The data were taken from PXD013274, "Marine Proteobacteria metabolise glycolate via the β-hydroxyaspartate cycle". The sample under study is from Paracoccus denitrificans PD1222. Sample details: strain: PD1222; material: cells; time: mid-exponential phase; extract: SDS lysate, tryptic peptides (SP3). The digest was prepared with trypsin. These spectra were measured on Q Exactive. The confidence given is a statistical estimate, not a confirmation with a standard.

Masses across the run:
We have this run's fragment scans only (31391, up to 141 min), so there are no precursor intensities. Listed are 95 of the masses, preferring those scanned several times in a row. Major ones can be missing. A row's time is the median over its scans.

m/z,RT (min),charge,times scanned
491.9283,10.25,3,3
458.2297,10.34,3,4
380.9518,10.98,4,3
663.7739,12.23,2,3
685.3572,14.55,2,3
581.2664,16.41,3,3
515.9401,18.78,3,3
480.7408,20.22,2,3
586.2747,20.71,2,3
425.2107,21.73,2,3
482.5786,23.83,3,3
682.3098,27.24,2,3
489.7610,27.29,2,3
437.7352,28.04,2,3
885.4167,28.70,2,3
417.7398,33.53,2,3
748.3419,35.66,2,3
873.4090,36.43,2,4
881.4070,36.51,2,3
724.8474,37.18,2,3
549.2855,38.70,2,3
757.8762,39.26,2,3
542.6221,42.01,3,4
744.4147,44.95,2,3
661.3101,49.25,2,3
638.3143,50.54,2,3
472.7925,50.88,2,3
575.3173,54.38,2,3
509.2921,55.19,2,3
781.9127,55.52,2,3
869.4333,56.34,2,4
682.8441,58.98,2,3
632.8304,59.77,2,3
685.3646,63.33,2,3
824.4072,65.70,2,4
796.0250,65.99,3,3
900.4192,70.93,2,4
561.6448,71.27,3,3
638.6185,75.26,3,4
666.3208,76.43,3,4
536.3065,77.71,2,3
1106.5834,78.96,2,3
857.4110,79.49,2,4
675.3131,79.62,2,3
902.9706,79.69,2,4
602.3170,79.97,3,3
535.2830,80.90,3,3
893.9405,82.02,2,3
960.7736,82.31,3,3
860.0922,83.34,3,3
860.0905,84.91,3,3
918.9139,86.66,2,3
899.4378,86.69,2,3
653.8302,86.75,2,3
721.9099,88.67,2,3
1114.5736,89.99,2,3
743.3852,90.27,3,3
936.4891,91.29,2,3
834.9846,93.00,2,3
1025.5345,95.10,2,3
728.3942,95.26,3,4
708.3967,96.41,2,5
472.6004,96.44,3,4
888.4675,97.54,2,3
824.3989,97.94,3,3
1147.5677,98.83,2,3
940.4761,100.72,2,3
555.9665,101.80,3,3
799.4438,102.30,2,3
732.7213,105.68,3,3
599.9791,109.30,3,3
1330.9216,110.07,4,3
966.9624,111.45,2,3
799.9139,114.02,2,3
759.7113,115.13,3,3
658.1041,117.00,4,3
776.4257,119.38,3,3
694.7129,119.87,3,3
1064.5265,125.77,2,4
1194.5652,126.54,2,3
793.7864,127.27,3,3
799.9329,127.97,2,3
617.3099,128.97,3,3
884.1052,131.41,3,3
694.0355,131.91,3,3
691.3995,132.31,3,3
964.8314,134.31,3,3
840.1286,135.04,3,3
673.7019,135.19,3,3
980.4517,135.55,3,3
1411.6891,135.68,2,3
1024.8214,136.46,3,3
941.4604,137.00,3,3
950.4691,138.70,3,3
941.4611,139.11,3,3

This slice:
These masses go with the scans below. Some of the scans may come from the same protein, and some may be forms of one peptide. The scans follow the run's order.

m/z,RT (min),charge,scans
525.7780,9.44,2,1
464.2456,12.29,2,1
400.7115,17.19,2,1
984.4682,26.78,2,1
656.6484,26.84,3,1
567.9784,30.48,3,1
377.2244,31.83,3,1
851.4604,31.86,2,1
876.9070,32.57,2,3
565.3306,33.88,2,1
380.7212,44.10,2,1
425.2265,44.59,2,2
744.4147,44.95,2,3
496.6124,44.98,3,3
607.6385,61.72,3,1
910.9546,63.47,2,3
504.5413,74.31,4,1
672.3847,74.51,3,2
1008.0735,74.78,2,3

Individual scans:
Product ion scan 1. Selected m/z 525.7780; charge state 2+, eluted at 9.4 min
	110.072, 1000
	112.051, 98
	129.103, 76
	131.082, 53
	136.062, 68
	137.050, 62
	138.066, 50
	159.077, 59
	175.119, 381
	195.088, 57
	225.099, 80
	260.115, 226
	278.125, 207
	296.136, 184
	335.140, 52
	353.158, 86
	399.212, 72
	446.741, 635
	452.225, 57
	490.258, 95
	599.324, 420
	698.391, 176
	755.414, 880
Hits:
* ASHGVSISHR, 99%
Annotation: imm(H) 110.072; a2+ 131.082; b2+ 159.077; y1+ 175.119; internal-HG 195.088; internal-SH 225.099; b3-H2O+ 278.125; b3+ 296.136; b4-H2O+ 335.140; b4+ 353.158; y3+ 399.212; y8++ 446.741; b5+ 452.225; y9++ 490.258; y5+ 599.324; y6+ 698.391; y7+ 755.414

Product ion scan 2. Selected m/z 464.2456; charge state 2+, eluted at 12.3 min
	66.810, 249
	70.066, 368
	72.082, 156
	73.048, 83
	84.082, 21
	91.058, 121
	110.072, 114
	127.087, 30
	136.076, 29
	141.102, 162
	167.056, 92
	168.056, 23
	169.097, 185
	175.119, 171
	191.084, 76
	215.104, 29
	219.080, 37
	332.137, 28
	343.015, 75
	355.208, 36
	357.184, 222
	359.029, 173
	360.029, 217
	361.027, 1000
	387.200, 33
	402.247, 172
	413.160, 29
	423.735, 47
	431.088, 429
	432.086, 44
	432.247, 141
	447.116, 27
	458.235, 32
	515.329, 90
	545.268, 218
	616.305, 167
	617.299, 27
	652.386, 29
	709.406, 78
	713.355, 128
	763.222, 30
Hits:
* M[Oxidation]AGHLGAVR, 99%
Annotation: imm(V) 72.082; imm(H) 110.072; y1+ 175.119; a2+ 191.084; b2+ 219.080; y7++ 355.208; y4+ 402.247; b4+ 413.160; precursor-CH4SO++ 432.247; y5+ 515.329; y6+ 652.386; y7+ 709.406
Probably co-isolated: VDPASAPDR/2 at m/z 464.23, with b2+ 215.104; y3+ 387.200; y4+ 458.235; y5+ 545.268; y6+ 616.305; y7+ 713.355

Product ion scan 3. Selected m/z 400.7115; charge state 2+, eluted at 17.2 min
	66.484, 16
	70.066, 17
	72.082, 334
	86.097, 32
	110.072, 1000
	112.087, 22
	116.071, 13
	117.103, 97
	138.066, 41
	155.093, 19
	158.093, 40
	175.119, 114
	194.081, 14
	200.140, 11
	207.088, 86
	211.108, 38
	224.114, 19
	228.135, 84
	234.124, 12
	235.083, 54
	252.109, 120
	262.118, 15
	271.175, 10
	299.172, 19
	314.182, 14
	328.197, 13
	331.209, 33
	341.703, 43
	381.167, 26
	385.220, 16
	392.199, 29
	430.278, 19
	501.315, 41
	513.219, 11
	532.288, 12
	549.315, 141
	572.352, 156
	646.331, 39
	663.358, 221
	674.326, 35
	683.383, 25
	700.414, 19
Hits:
* HNFGGLR, 99%
Annotation: imm(L/I) 86.097; imm(H) 110.072; imm(R-NH3) 112.087; y1-NH3+ 158.093; y1+ 175.119; a2+ 224.114; internal-NF-CO 234.124; b2-NH3+ 235.083; b2+ 252.109; internal-NF 262.118; y2-NH3+ 271.175; y3-NH3+ 328.197; b3-H2O+ 381.167; y4-NH3+ 385.220; precursor-NH3++ 392.199; b5+ 513.219; y5-NH3+ 532.288; y5+ 549.315; y6-NH3+ 646.331; y6+ 663.358
Probably co-isolated: VQAAVGVR/2 at m/z 400.24, with b2+ 228.135; b3+ 299.172; y3+ 331.209; y4+ 430.278; y5+ 501.315; y6+ 572.352; y7+ 700.414

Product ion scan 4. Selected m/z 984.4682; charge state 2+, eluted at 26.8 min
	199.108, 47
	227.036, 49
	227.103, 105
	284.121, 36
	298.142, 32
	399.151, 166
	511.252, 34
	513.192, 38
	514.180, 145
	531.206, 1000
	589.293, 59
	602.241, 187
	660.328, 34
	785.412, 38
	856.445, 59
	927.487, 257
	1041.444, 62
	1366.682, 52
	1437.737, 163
Hits:
* SKAVQAEAAAPAEAAAPEGDN, 90%
Annotation: b2-NH3+ 199.108; internal-PE 227.103; internal-PEG 284.121; internal-PEGD 399.151; internal-PAEAAA 511.252; y5-H2O+ 513.192; y5-NH3+ 514.180; y5+ 531.206; y6+ 602.241; b8+ 785.412; b9+ 856.445; b10+ 927.487; y11+ 1041.444; b15+ 1366.682; b16+ 1437.737

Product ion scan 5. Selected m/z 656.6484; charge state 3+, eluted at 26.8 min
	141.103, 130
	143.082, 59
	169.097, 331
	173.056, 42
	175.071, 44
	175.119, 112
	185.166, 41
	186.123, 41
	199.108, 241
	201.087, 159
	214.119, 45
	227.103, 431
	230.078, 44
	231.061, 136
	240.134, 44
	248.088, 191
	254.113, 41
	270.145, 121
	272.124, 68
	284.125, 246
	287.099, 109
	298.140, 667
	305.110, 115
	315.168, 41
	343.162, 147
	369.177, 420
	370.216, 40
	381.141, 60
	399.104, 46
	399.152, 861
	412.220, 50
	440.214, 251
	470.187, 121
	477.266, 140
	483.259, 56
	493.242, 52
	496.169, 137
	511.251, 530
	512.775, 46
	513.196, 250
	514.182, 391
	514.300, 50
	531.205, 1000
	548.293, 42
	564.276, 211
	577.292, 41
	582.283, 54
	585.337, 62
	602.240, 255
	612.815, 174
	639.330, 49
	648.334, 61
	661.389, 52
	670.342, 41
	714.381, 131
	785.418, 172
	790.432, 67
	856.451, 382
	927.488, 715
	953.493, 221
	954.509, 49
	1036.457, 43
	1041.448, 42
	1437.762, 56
Same neutral mass as scan 4, at another charge and at about the same time. Recurring here: scan 4's b8+, b9+, b10+, y5+, y6+ and y11+.
Hits:
* SKAVQAEAAAPAEAAAPEGDN, 99%
Annotation: internal-AP-CO 141.103; internal-AA 143.082; internal-AP 169.097; internal-GD 173.056; b2-NH3+ 199.108; internal-AE 201.087; internal-AAA 214.119; internal-PE 227.103; y2-H2O+ 230.078; y2-NH3+ 231.061; internal-AAP 240.134; y2+ 248.088; internal-AEA-H2O 254.113; b3-NH3+ 270.145; internal-AEA 272.124; internal-PEG 284.125; y3-H2O+ 287.099; internal-PAE 298.140; y3+ 305.110; internal-AEAA 343.162; internal-APAE 369.177; internal-PEGD 399.152; internal-PAEAA 440.214; internal-PAEAAA 511.251; b11++ 512.775; y5-H2O+ 513.196; y5-NH3+ 514.182; b5+ 514.300; y5+ 531.205; b12++ 548.293; b6+ 585.337; y6+ 602.240; b13++ 612.815; b14-H2O++ 639.330; b14++ 648.334; b7+ 714.381; b8+ 785.418; b9+ 856.451; b10+ 927.488; y11+ 1041.448
Probably co-isolated: SSGQYEAITASAK/2 at m/z 656.82, with b2+ 175.071; y5+ 477.266; y7+ 661.389; y8+ 790.432; y9+ 953.493

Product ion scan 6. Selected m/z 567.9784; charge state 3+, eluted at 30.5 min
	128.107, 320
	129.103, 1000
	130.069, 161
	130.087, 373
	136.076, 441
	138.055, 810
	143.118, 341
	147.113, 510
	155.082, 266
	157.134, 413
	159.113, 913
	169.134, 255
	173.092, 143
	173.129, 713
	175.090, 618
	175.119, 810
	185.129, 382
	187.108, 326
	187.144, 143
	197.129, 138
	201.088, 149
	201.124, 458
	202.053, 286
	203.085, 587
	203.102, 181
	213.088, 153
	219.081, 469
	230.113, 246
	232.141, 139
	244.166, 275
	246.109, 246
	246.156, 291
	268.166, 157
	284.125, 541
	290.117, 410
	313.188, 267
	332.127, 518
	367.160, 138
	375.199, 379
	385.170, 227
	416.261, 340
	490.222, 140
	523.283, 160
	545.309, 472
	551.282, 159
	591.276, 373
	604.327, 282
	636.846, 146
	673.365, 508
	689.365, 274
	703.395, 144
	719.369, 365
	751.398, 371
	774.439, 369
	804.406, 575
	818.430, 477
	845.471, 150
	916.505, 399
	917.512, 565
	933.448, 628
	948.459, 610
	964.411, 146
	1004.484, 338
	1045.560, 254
Hits:
* VTTQNLQVVKTDAER, 99%
Annotation: a2+ 173.129; y1+ 175.119; b2+ 201.124; y3+ 375.199; y4+ 490.222; y9++ 523.283; y5+ 591.276; y11++ 636.846; y6+ 719.369; y13++ 751.398; y7+ 818.430; y8+ 917.512; y9+ 1045.560
Probably co-isolated: AM[Oxidation]AAAVLGDATK/2 at m/z 567.80, with y1+ 147.113; b2+ 219.081; b3+ 290.117; y6+ 604.327; y7+ 703.395; y8+ 774.439; y9+ 845.471; y10+ 916.505

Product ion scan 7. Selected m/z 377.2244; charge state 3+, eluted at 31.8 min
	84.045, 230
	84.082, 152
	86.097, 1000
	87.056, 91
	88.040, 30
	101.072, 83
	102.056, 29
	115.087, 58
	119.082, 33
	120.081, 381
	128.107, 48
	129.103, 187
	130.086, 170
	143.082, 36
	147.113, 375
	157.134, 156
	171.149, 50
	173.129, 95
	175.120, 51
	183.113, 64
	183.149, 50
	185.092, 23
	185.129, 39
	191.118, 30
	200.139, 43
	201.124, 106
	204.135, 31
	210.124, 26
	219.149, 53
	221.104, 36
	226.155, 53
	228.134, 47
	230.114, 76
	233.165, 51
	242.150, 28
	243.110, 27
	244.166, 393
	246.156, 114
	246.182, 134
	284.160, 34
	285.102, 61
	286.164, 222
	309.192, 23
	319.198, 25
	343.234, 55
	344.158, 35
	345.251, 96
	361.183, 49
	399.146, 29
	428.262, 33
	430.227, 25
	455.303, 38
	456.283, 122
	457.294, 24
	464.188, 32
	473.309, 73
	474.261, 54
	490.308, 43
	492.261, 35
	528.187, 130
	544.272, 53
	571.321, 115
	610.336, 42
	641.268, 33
Relative to scan 6, this peptide measures about 572.26 Da lighter. Recurring here: scan 6's b2+. Shifted by that mass: scan 6's y8+ to 345.251 (y3+ here), y9+ to 473.309 (y4+ here).
Hits:
* VTTQNLQVVK, 99%
Annotation: imm(Q-NH3) 84.045; imm(K-NH3) 84.082; imm(L/I) 86.097; imm(N) 87.056; imm(Q) 101.072; y1-H2O+ 129.103; y1-NH3+ 130.086; y1+ 147.113; y3++ 173.129; b2-H2O+ 183.113; b2+ 201.124; y2+ 246.182; b3-H2O+ 284.160; internal-TQN 344.158; y3+ 345.251; b4+ 430.227; y4-NH3+ 456.283; y4+ 473.309; b5+ 544.272
Probably co-isolated: M[Oxidation]HGGEIFVPK/3 at m/z 377.53, with y2+ 244.166; b2+ 285.102; y3+ 343.234; b4+ 399.146; b5+ 528.187; b6+ 641.268

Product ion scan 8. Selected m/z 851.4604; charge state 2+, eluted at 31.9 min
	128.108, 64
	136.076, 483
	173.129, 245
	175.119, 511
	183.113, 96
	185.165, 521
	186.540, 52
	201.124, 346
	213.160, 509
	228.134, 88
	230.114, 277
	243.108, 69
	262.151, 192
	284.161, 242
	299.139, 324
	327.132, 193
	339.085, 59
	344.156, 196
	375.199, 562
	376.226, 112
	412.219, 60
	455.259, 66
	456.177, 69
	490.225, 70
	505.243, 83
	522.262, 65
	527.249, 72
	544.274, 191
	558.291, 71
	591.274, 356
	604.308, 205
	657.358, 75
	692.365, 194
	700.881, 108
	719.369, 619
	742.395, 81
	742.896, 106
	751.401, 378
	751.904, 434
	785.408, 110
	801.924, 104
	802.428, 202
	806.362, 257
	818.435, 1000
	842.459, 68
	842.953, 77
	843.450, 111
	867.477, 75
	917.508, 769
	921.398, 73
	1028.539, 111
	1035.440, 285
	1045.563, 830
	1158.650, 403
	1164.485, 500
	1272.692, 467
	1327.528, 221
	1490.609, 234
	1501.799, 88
The same neutral mass as scan 6, at another charge. The peaks in common include scan 6's y3+, y4+, y5+, y6+, y7+, y8+, y9+ and y13++.
Hits:
* VTTQNLQVVKTDAER, 99%
Annotation: a2+ 173.129; y1+ 175.119; b2-H2O+ 183.113; b2+ 201.124; internal-NL 228.134; internal-TQ 230.114; internal-QN 243.108; b3-H2O+ 284.161; internal-TQN 344.156; y3+ 375.199; b4-H2O+ 412.219; internal-NLQV 455.259; y4+ 490.225; b5-NH3+ 527.249; b5+ 544.274; y5+ 591.274; b6+ 657.358; y12-NH3++ 692.365; y12++ 700.881; y6+ 719.369; y13-H2O++ 742.395; y13-NH3++ 742.896; y13++ 751.401; y13++ iso1 751.904; y14++ 801.924; y7+ 818.435; precursor-H2O++ 842.459; precursor-NH3++ 842.953; precursor-NH3++ iso1 843.450; y8+ 917.508; y9-NH3+ 1028.539; y9+ 1045.563; y10+ 1158.650; y11+ 1272.692; y13+ 1501.799

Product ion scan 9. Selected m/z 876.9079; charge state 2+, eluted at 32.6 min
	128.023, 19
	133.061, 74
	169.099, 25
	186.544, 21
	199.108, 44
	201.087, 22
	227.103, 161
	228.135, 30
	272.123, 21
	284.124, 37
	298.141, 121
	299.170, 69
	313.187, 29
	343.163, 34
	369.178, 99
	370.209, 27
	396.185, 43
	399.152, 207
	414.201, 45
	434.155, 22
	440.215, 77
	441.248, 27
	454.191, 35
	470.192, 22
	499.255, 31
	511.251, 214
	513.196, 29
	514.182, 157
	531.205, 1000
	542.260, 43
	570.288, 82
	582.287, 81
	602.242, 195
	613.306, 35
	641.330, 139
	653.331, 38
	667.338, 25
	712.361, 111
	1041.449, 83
Against scan 4, the neutral mass is about 215.12 Da lighter. The peaks in common include that scan's y5+, y6+ and y11+. Moved by the same mass: scan 4's b8+ to 570.288 (b6+ here), b9+ to 641.330 (b7+ here), b10+ to 712.361 (b8+ here).
Hits:
* AVQAEAAAPAEAAAPEGDN, 99%
Annotation: y1+ 133.061; internal-PE-CO 199.108; internal-AE 201.087; internal-PE 227.103; internal-VQ 228.135; internal-AEA 272.123; internal-PEG 284.124; internal-PAE 298.141; b3+ 299.170; internal-AEAA 343.163; internal-APAE 369.178; b4+ 370.209; internal-PEGD 399.152; y4+ 434.155; internal-PAEAA 440.215; b5+ 499.255; internal-PAEAAA 511.251; y5-H2O+ 513.196; y5-NH3+ 514.182; y5+ 531.205; b6+ 570.288; y6+ 602.242; b7+ 641.330; b8+ 712.361; y11+ 1041.449

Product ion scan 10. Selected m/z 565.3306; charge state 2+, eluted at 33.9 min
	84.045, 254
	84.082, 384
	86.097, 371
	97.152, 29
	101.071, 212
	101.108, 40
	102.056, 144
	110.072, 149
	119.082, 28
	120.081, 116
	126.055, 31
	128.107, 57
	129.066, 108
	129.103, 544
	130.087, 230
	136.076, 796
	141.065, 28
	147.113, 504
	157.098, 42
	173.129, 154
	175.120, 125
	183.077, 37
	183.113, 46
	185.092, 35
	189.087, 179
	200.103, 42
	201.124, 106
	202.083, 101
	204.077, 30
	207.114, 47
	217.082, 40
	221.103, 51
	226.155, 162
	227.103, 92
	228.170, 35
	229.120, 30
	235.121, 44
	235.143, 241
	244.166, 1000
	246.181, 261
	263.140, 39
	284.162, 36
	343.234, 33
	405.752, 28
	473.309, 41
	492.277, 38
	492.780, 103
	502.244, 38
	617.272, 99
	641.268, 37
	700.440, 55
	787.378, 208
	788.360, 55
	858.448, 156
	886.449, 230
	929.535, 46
Same neutral mass as scan 7, in a different charge state, but 2 min later. Recurring here: that scan's b2+, y1+, y2+ and y4+.
Hits:
* VTTQNLQVVK, 99%
Annotation: imm(Q-NH3) 84.045; imm(K-NH3) 84.082; imm(L/I) 86.097; imm(Q) 101.071; imm(K) 101.108; y1-H2O+ 129.103; y1-NH3+ 130.087; y1+ 147.113; a2+ 173.129; b2-H2O+ 183.113; b2+ 201.124; y2-H2O+ 228.170; y2+ 246.181; b3-H2O+ 284.162; y4+ 473.309; y6+ 700.440; y8+ 929.535

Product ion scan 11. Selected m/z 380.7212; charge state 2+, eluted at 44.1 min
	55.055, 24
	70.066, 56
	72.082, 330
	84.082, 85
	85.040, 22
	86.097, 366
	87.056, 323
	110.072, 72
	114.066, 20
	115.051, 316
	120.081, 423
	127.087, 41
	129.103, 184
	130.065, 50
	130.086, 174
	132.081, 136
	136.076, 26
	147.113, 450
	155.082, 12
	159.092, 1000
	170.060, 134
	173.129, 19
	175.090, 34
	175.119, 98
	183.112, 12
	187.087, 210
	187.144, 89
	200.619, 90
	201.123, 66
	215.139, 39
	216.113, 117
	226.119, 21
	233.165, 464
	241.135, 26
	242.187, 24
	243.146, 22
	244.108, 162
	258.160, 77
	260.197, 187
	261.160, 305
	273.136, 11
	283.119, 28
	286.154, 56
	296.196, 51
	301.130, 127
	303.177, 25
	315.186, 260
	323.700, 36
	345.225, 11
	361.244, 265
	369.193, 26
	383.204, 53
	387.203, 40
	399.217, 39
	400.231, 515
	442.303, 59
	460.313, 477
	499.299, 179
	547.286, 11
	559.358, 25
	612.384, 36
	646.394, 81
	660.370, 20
Hits:
* GGWVTIK, 99%
Annotation: imm(V) 72.082; imm(K-NH3) 84.082; imm(L/I) 86.097; a2+ 87.056; b2+ 115.051; y1-H2O+ 129.103; y1-NH3+ 130.086; y1+ 147.113; imm(W) 159.092; internal-VT-CO 173.129; internal-VT-H2O 183.112; internal-TI-CO 187.144; internal-VT 201.123; internal-TI 215.139; internal-GW-CO 216.113; y2-H2O+ 242.187; internal-GW 244.108; internal-WV-CO 258.160; y2+ 260.197; a3+ 273.136; b3-H2O+ 283.119; internal-WV 286.154; b3+ 301.130; y5-NH3++ 315.186; y5++ 323.700; y3+ 361.244; internal-WVT-H2O 369.193; internal-WVT 387.203; y4-H2O+ 442.303; y4+ 460.313; y5+ 646.394

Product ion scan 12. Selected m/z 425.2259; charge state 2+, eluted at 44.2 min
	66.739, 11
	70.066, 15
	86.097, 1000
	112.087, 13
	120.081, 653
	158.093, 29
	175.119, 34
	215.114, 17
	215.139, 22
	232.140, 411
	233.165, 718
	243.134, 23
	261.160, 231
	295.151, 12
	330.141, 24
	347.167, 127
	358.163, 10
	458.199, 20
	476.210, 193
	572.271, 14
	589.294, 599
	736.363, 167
Hits:
* LFLEDGR, 99%
Annotation: imm(L/I) 86.097; imm(R-NH3) 112.087; imm(F) 120.081; y1-NH3+ 158.093; y1+ 175.119; y2-NH3+ 215.114; internal-LE-CO 215.139; y2+ 232.140; a2+ 233.165; internal-LE 243.134; b2+ 261.160; y5++ 295.151; y3-NH3+ 330.141; y3+ 347.167; internal-LED 358.163; y4-H2O+ 458.199; y4+ 476.210; y5-NH3+ 572.271; y5+ 589.294; y6+ 736.363

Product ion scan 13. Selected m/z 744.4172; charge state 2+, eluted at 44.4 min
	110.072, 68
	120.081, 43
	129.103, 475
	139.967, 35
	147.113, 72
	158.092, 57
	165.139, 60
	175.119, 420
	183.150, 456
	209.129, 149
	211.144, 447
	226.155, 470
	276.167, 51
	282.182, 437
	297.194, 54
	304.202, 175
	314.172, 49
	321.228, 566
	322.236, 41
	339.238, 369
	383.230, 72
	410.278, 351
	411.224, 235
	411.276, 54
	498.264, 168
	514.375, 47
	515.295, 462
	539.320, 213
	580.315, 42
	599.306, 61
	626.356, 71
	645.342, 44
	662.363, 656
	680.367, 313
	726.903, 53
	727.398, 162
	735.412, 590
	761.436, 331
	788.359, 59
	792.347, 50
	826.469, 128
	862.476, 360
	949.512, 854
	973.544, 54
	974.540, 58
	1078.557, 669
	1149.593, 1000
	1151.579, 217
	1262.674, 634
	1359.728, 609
Hits:
* KPLAESTVFPAATR, 99%
Annotation: imm(F) 120.081; y1-NH3+ 158.092; y1+ 175.119; internal-PL-CO 183.150; b2-NH3+ 209.129; internal-PL 211.144; b2+ 226.155; y2+ 276.167; internal-PLA 282.182; internal-LAE 314.172; b3-H2O+ 321.228; b3+ 339.238; b4+ 410.278; internal-PLAE 411.224; y5-NH3+ 498.264; y5+ 515.295; b5+ 539.320; internal-PLAEST 599.306; b6+ 626.356; y6-NH3+ 645.342; y6+ 662.363; y13++ 680.367; b7+ 727.398; precursor-H2O++ 735.412; y7+ 761.436; b8+ 826.469; y8+ 862.476; y9+ 949.512; b9+ 973.544; b9+ iso1 974.540; y10+ 1078.557; y11+ 1149.593; y12+ 1262.674; y13+ 1359.728

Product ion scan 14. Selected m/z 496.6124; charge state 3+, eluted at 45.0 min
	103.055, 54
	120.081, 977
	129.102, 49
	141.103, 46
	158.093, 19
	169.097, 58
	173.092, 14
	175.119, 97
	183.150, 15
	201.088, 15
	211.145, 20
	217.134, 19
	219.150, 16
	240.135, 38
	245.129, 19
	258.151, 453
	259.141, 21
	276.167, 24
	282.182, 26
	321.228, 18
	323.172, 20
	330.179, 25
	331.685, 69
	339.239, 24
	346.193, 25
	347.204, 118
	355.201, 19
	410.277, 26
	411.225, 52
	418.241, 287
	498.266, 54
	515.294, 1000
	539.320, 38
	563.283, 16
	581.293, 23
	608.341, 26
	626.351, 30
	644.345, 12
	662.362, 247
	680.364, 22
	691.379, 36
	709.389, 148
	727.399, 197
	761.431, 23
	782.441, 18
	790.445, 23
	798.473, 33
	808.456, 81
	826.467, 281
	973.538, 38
Same neutral mass as scan 13, at another charge. Recurring here: that scan's b8+, b9+, y1+, y2+, y5+, y6+, y7+ and y13++.
Hits:
* KPLAESTVFPAATR, 99%
Annotation: imm(F) 120.081; internal-PA-CO 141.103; y1-NH3+ 158.093; internal-PA 169.097; internal-AT 173.092; y1+ 175.119; internal-PL-CO 183.150; internal-AE 201.088; internal-PL 211.145; internal-FP-CO 217.134; internal-PAA 240.135; internal-FP 245.129; y5++ 258.151; y2-NH3+ 259.141; y2+ 276.167; internal-PLA 282.182; b3-H2O+ 321.228; y6-NH3++ 323.172; y3-NH3+ 330.179; y6++ 331.685; b3+ 339.239; y3+ 347.204; b7-H2O++ 355.201; b4+ 410.277; internal-PLAE 411.225; y4+ 418.241; y5-NH3+ 498.266; y5+ 515.294; b5+ 539.320; b6-H2O+ 608.341; b6+ 626.351; y6+ 662.362; y13++ 680.364; b7-H2O+ 709.389; b7+ 727.399; y7+ 761.431; a8+ 798.473; b8-H2O+ 808.456; b8+ 826.467; b9+ 973.538

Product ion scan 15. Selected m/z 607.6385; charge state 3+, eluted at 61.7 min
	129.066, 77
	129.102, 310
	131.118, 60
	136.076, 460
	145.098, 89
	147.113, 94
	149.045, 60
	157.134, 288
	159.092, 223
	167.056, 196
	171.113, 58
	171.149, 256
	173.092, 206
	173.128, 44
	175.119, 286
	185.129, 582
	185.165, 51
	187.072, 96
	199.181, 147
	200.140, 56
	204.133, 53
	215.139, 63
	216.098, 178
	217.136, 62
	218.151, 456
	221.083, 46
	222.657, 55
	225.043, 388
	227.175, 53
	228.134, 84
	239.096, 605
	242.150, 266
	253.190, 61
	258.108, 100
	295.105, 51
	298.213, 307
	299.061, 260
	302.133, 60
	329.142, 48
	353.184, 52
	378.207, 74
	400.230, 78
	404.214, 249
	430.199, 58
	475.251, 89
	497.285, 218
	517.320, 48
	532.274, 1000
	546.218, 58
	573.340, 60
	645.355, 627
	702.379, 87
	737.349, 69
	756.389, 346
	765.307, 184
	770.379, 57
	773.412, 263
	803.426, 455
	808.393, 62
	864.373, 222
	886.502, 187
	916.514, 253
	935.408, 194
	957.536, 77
Hits:
* TAEQDGYVALQLGAGEAK, 99%
Annotation: internal-GA 129.066; y1-H2O+ 129.102; imm(Y) 136.076; a2+ 145.098; y1+ 147.113; internal-AL-CO 157.134; internal-VA 171.113; b2+ 173.092; internal-AL 185.129; internal-GE 187.072; y2-H2O+ 200.140; y2+ 218.151; internal-LQ 242.150; internal-EQ 258.108; b3+ 302.133; y8-H2O++ 378.207; y4+ 404.214; b4+ 430.199; y5+ 475.251; y6+ 532.274; y7+ 645.355; y8-NH3+ 756.389; b7+ 765.307; y8+ 773.412; b8+ 864.373; y9+ 886.502; b9+ 935.408; y10+ 957.536

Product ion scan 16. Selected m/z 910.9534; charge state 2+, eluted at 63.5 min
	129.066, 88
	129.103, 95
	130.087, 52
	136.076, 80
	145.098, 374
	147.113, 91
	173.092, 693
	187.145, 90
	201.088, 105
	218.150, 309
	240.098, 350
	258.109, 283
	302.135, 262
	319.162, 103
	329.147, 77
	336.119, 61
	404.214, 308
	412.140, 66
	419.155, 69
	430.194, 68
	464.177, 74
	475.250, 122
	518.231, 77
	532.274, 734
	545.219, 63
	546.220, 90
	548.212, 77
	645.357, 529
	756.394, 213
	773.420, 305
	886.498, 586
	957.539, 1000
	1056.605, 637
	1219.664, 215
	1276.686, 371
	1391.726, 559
Same neutral mass as scan 15, in a different charge state, but 2 min later. The peaks in common include that scan's y2+, y4+, y5+, y6+, y7+, y8+, y9+ and y10+.
Hits:
* TAEQDGYVALQLGAGEAK, 99%
Annotation: internal-GA 129.066; y1-H2O+ 129.103; y1-NH3+ 130.087; imm(Y) 136.076; a2+ 145.098; y1+ 147.113; b2+ 173.092; internal-AE 201.088; y2+ 218.150; internal-EQ-H2O 240.098; internal-EQ 258.109; b3+ 302.135; internal-AEQ 329.147; internal-DGY 336.119; y4+ 404.214; b4+ 430.194; internal-QDGY 464.177; y5+ 475.250; y6+ 532.274; b5+ 545.219; y7+ 645.357; y8-NH3+ 756.394; y8+ 773.420; y9+ 886.498; y10+ 957.539; y11+ 1056.605; y12+ 1219.664; y13+ 1276.686; y14+ 1391.726

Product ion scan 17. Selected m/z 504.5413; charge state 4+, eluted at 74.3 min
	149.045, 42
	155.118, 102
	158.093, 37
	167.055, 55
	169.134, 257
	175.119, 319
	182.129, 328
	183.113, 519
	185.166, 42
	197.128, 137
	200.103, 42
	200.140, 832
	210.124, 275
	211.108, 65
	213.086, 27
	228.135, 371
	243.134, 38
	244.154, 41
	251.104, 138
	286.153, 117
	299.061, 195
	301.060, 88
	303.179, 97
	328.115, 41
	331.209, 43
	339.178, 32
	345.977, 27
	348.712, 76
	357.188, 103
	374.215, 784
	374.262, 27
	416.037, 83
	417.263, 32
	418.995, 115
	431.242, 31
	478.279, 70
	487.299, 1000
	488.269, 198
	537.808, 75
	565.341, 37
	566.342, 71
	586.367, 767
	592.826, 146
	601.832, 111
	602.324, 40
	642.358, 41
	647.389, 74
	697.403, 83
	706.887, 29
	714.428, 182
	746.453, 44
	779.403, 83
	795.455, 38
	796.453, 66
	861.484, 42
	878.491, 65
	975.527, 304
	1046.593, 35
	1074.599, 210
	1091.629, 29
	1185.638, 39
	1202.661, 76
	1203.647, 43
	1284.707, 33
Hits:
* QVPVTVLHVDNVQVIAQR, 99%
Annotation: y1-NH3+ 158.093; internal-VP-CO 169.134; y1+ 175.119; internal-VP 197.128; internal-AQ 200.103; a2+ 200.140; b2-H2O+ 210.124; b2-NH3+ 211.108; b2+ 228.135; y4++ 244.154; y2-NH3+ 286.153; y2+ 303.179; y3-NH3+ 357.188; y3+ 374.215; y4+ 487.299; y5+ 586.367; b11-H2O++ 592.826; b11++ 601.832; b12-H2O++ 642.358; internal-PVTVLH 647.389; y6-NH3+ 697.403; b13-NH3++ 706.887; y6+ 714.428; y14++ 796.453; b11-NH3+ 1185.638; b11+ 1202.661; b12-NH3+ 1284.707

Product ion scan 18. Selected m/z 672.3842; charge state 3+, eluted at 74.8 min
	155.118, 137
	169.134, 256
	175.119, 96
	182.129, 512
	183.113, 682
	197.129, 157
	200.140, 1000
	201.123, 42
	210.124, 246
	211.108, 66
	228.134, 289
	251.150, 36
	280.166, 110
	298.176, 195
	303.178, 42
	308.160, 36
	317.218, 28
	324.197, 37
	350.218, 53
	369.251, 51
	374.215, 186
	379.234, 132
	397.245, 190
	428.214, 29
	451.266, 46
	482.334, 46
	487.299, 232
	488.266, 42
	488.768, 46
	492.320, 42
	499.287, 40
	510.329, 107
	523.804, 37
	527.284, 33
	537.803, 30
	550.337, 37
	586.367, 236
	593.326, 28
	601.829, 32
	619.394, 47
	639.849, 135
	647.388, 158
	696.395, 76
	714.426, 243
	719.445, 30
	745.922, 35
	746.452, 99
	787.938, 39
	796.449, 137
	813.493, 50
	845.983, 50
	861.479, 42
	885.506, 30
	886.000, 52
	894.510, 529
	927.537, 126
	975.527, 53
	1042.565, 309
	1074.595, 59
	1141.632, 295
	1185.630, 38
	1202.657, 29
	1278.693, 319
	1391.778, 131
The same neutral mass as scan 17, at another charge and at about the same time. The peaks in common include scan 17's b11++, y1+, y2+, y3+, y4+, y5+, y6+ and y14++.
Hits:
* QVPVTVLHVDNVQVIAQR, 99%
Annotation: internal-VP-CO 169.134; y1+ 175.119; internal-VT-H2O 183.113; internal-VP 197.129; a2+ 200.140; internal-VT 201.123; b2-H2O+ 210.124; b2-NH3+ 211.108; b2+ 228.134; internal-LH 251.150; internal-PVT-H2O 280.166; internal-PVT 298.176; y2+ 303.178; b3-NH3+ 308.160; internal-VLH 350.218; y3+ 374.215; internal-VPVT 397.245; internal-VDNV 428.214; internal-TVLH 451.266; y4+ 487.299; internal-PVTVL 510.329; y5+ 586.367; b11++ 601.829; y11++ 639.849; internal-PVTVLH 647.388; y12++ 696.395; y6+ 714.426; b7-H2O+ 719.445; y13++ 745.922; y14-NH3++ 787.938; y14++ 796.449; y7+ 813.493; y15++ 845.983; y16-H2O++ 885.506; y16-NH3++ 886.000; y16++ 894.510; y8+ 927.537; y9+ 1042.565; y10+ 1141.632; b11-NH3+ 1185.630; b11+ 1202.657; y11+ 1278.693; y12+ 1391.778

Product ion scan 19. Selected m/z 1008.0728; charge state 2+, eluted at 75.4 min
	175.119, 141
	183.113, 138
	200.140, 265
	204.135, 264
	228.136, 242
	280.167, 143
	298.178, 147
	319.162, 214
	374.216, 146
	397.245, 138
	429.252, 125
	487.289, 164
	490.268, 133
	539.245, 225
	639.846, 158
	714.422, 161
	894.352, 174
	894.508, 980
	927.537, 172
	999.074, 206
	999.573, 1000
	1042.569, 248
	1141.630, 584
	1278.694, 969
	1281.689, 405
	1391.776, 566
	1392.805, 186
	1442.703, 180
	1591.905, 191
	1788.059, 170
The same neutral mass as scan 18, in a different charge state. Shared peaks include that scan's y6+, y8+, y9+, y10+, y11+, y11++, y12+ and y16++.
Hits:
* QVPVTVLHVDNVQVIAQR, 99%
Annotation: y1+ 175.119; a2+ 200.140; b2+ 228.136; internal-PVT-H2O 280.167; internal-PVT 298.178; y3+ 374.216; internal-VPVT 397.245; y4+ 487.289; y11++ 639.846; y6+ 714.422; y16++ 894.508; y8+ 927.537; precursor-H2O++ 999.074; precursor-NH3++ 999.573; y9+ 1042.569; y10+ 1141.630; y11+ 1278.694; y12+ 1391.776; y14+ 1591.905

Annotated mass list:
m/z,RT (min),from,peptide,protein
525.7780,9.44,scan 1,ASHGVSISHR,rplC
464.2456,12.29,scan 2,M[Oxidation]AGHLGAVR,rplC
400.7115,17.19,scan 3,HNFGGLR,rplC
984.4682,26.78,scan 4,SKAVQAEAAAPAEAAAPEGDN,rplC
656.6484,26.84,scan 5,SKAVQAEAAAPAEAAAPEGDN,rplC
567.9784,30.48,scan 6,VTTQNLQVVKTDAER,rplC
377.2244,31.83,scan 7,VTTQNLQVVK,rplC
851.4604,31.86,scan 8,VTTQNLQVVKTDAER,rplC
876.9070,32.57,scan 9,AVQAEAAAPAEAAAPEGDN,rplC
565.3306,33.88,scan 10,VTTQNLQVVK,rplC
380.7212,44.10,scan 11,GGWVTIK,rplC
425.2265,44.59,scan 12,LFLEDGR,rplC
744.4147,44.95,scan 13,KPLAESTVFPAATR,rplC
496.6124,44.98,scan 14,KPLAESTVFPAATR,rplC
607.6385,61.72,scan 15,TAEQDGYVALQLGAGEAK,rplC
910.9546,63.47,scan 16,TAEQDGYVALQLGAGEAK,rplC
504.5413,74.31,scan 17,QVPVTVLHVDNVQVIAQR,rplC
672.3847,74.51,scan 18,QVPVTVLHVDNVQVIAQR,rplC
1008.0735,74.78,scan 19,QVPVTVLHVDNVQVIAQR,rplC

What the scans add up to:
- Scans 1, 2, 3, 4, 5, 6, 7, 8, 9, 10, 11, 12, 13, 14, 15, 16, 17, 18 and 19: 12 peptides of Large ribosomal subunit protein uL3 (rplC, A1B027). These scans cover residues 16-58, 127-143, 163-186, 200-206 and 211-245 of its 245 residues.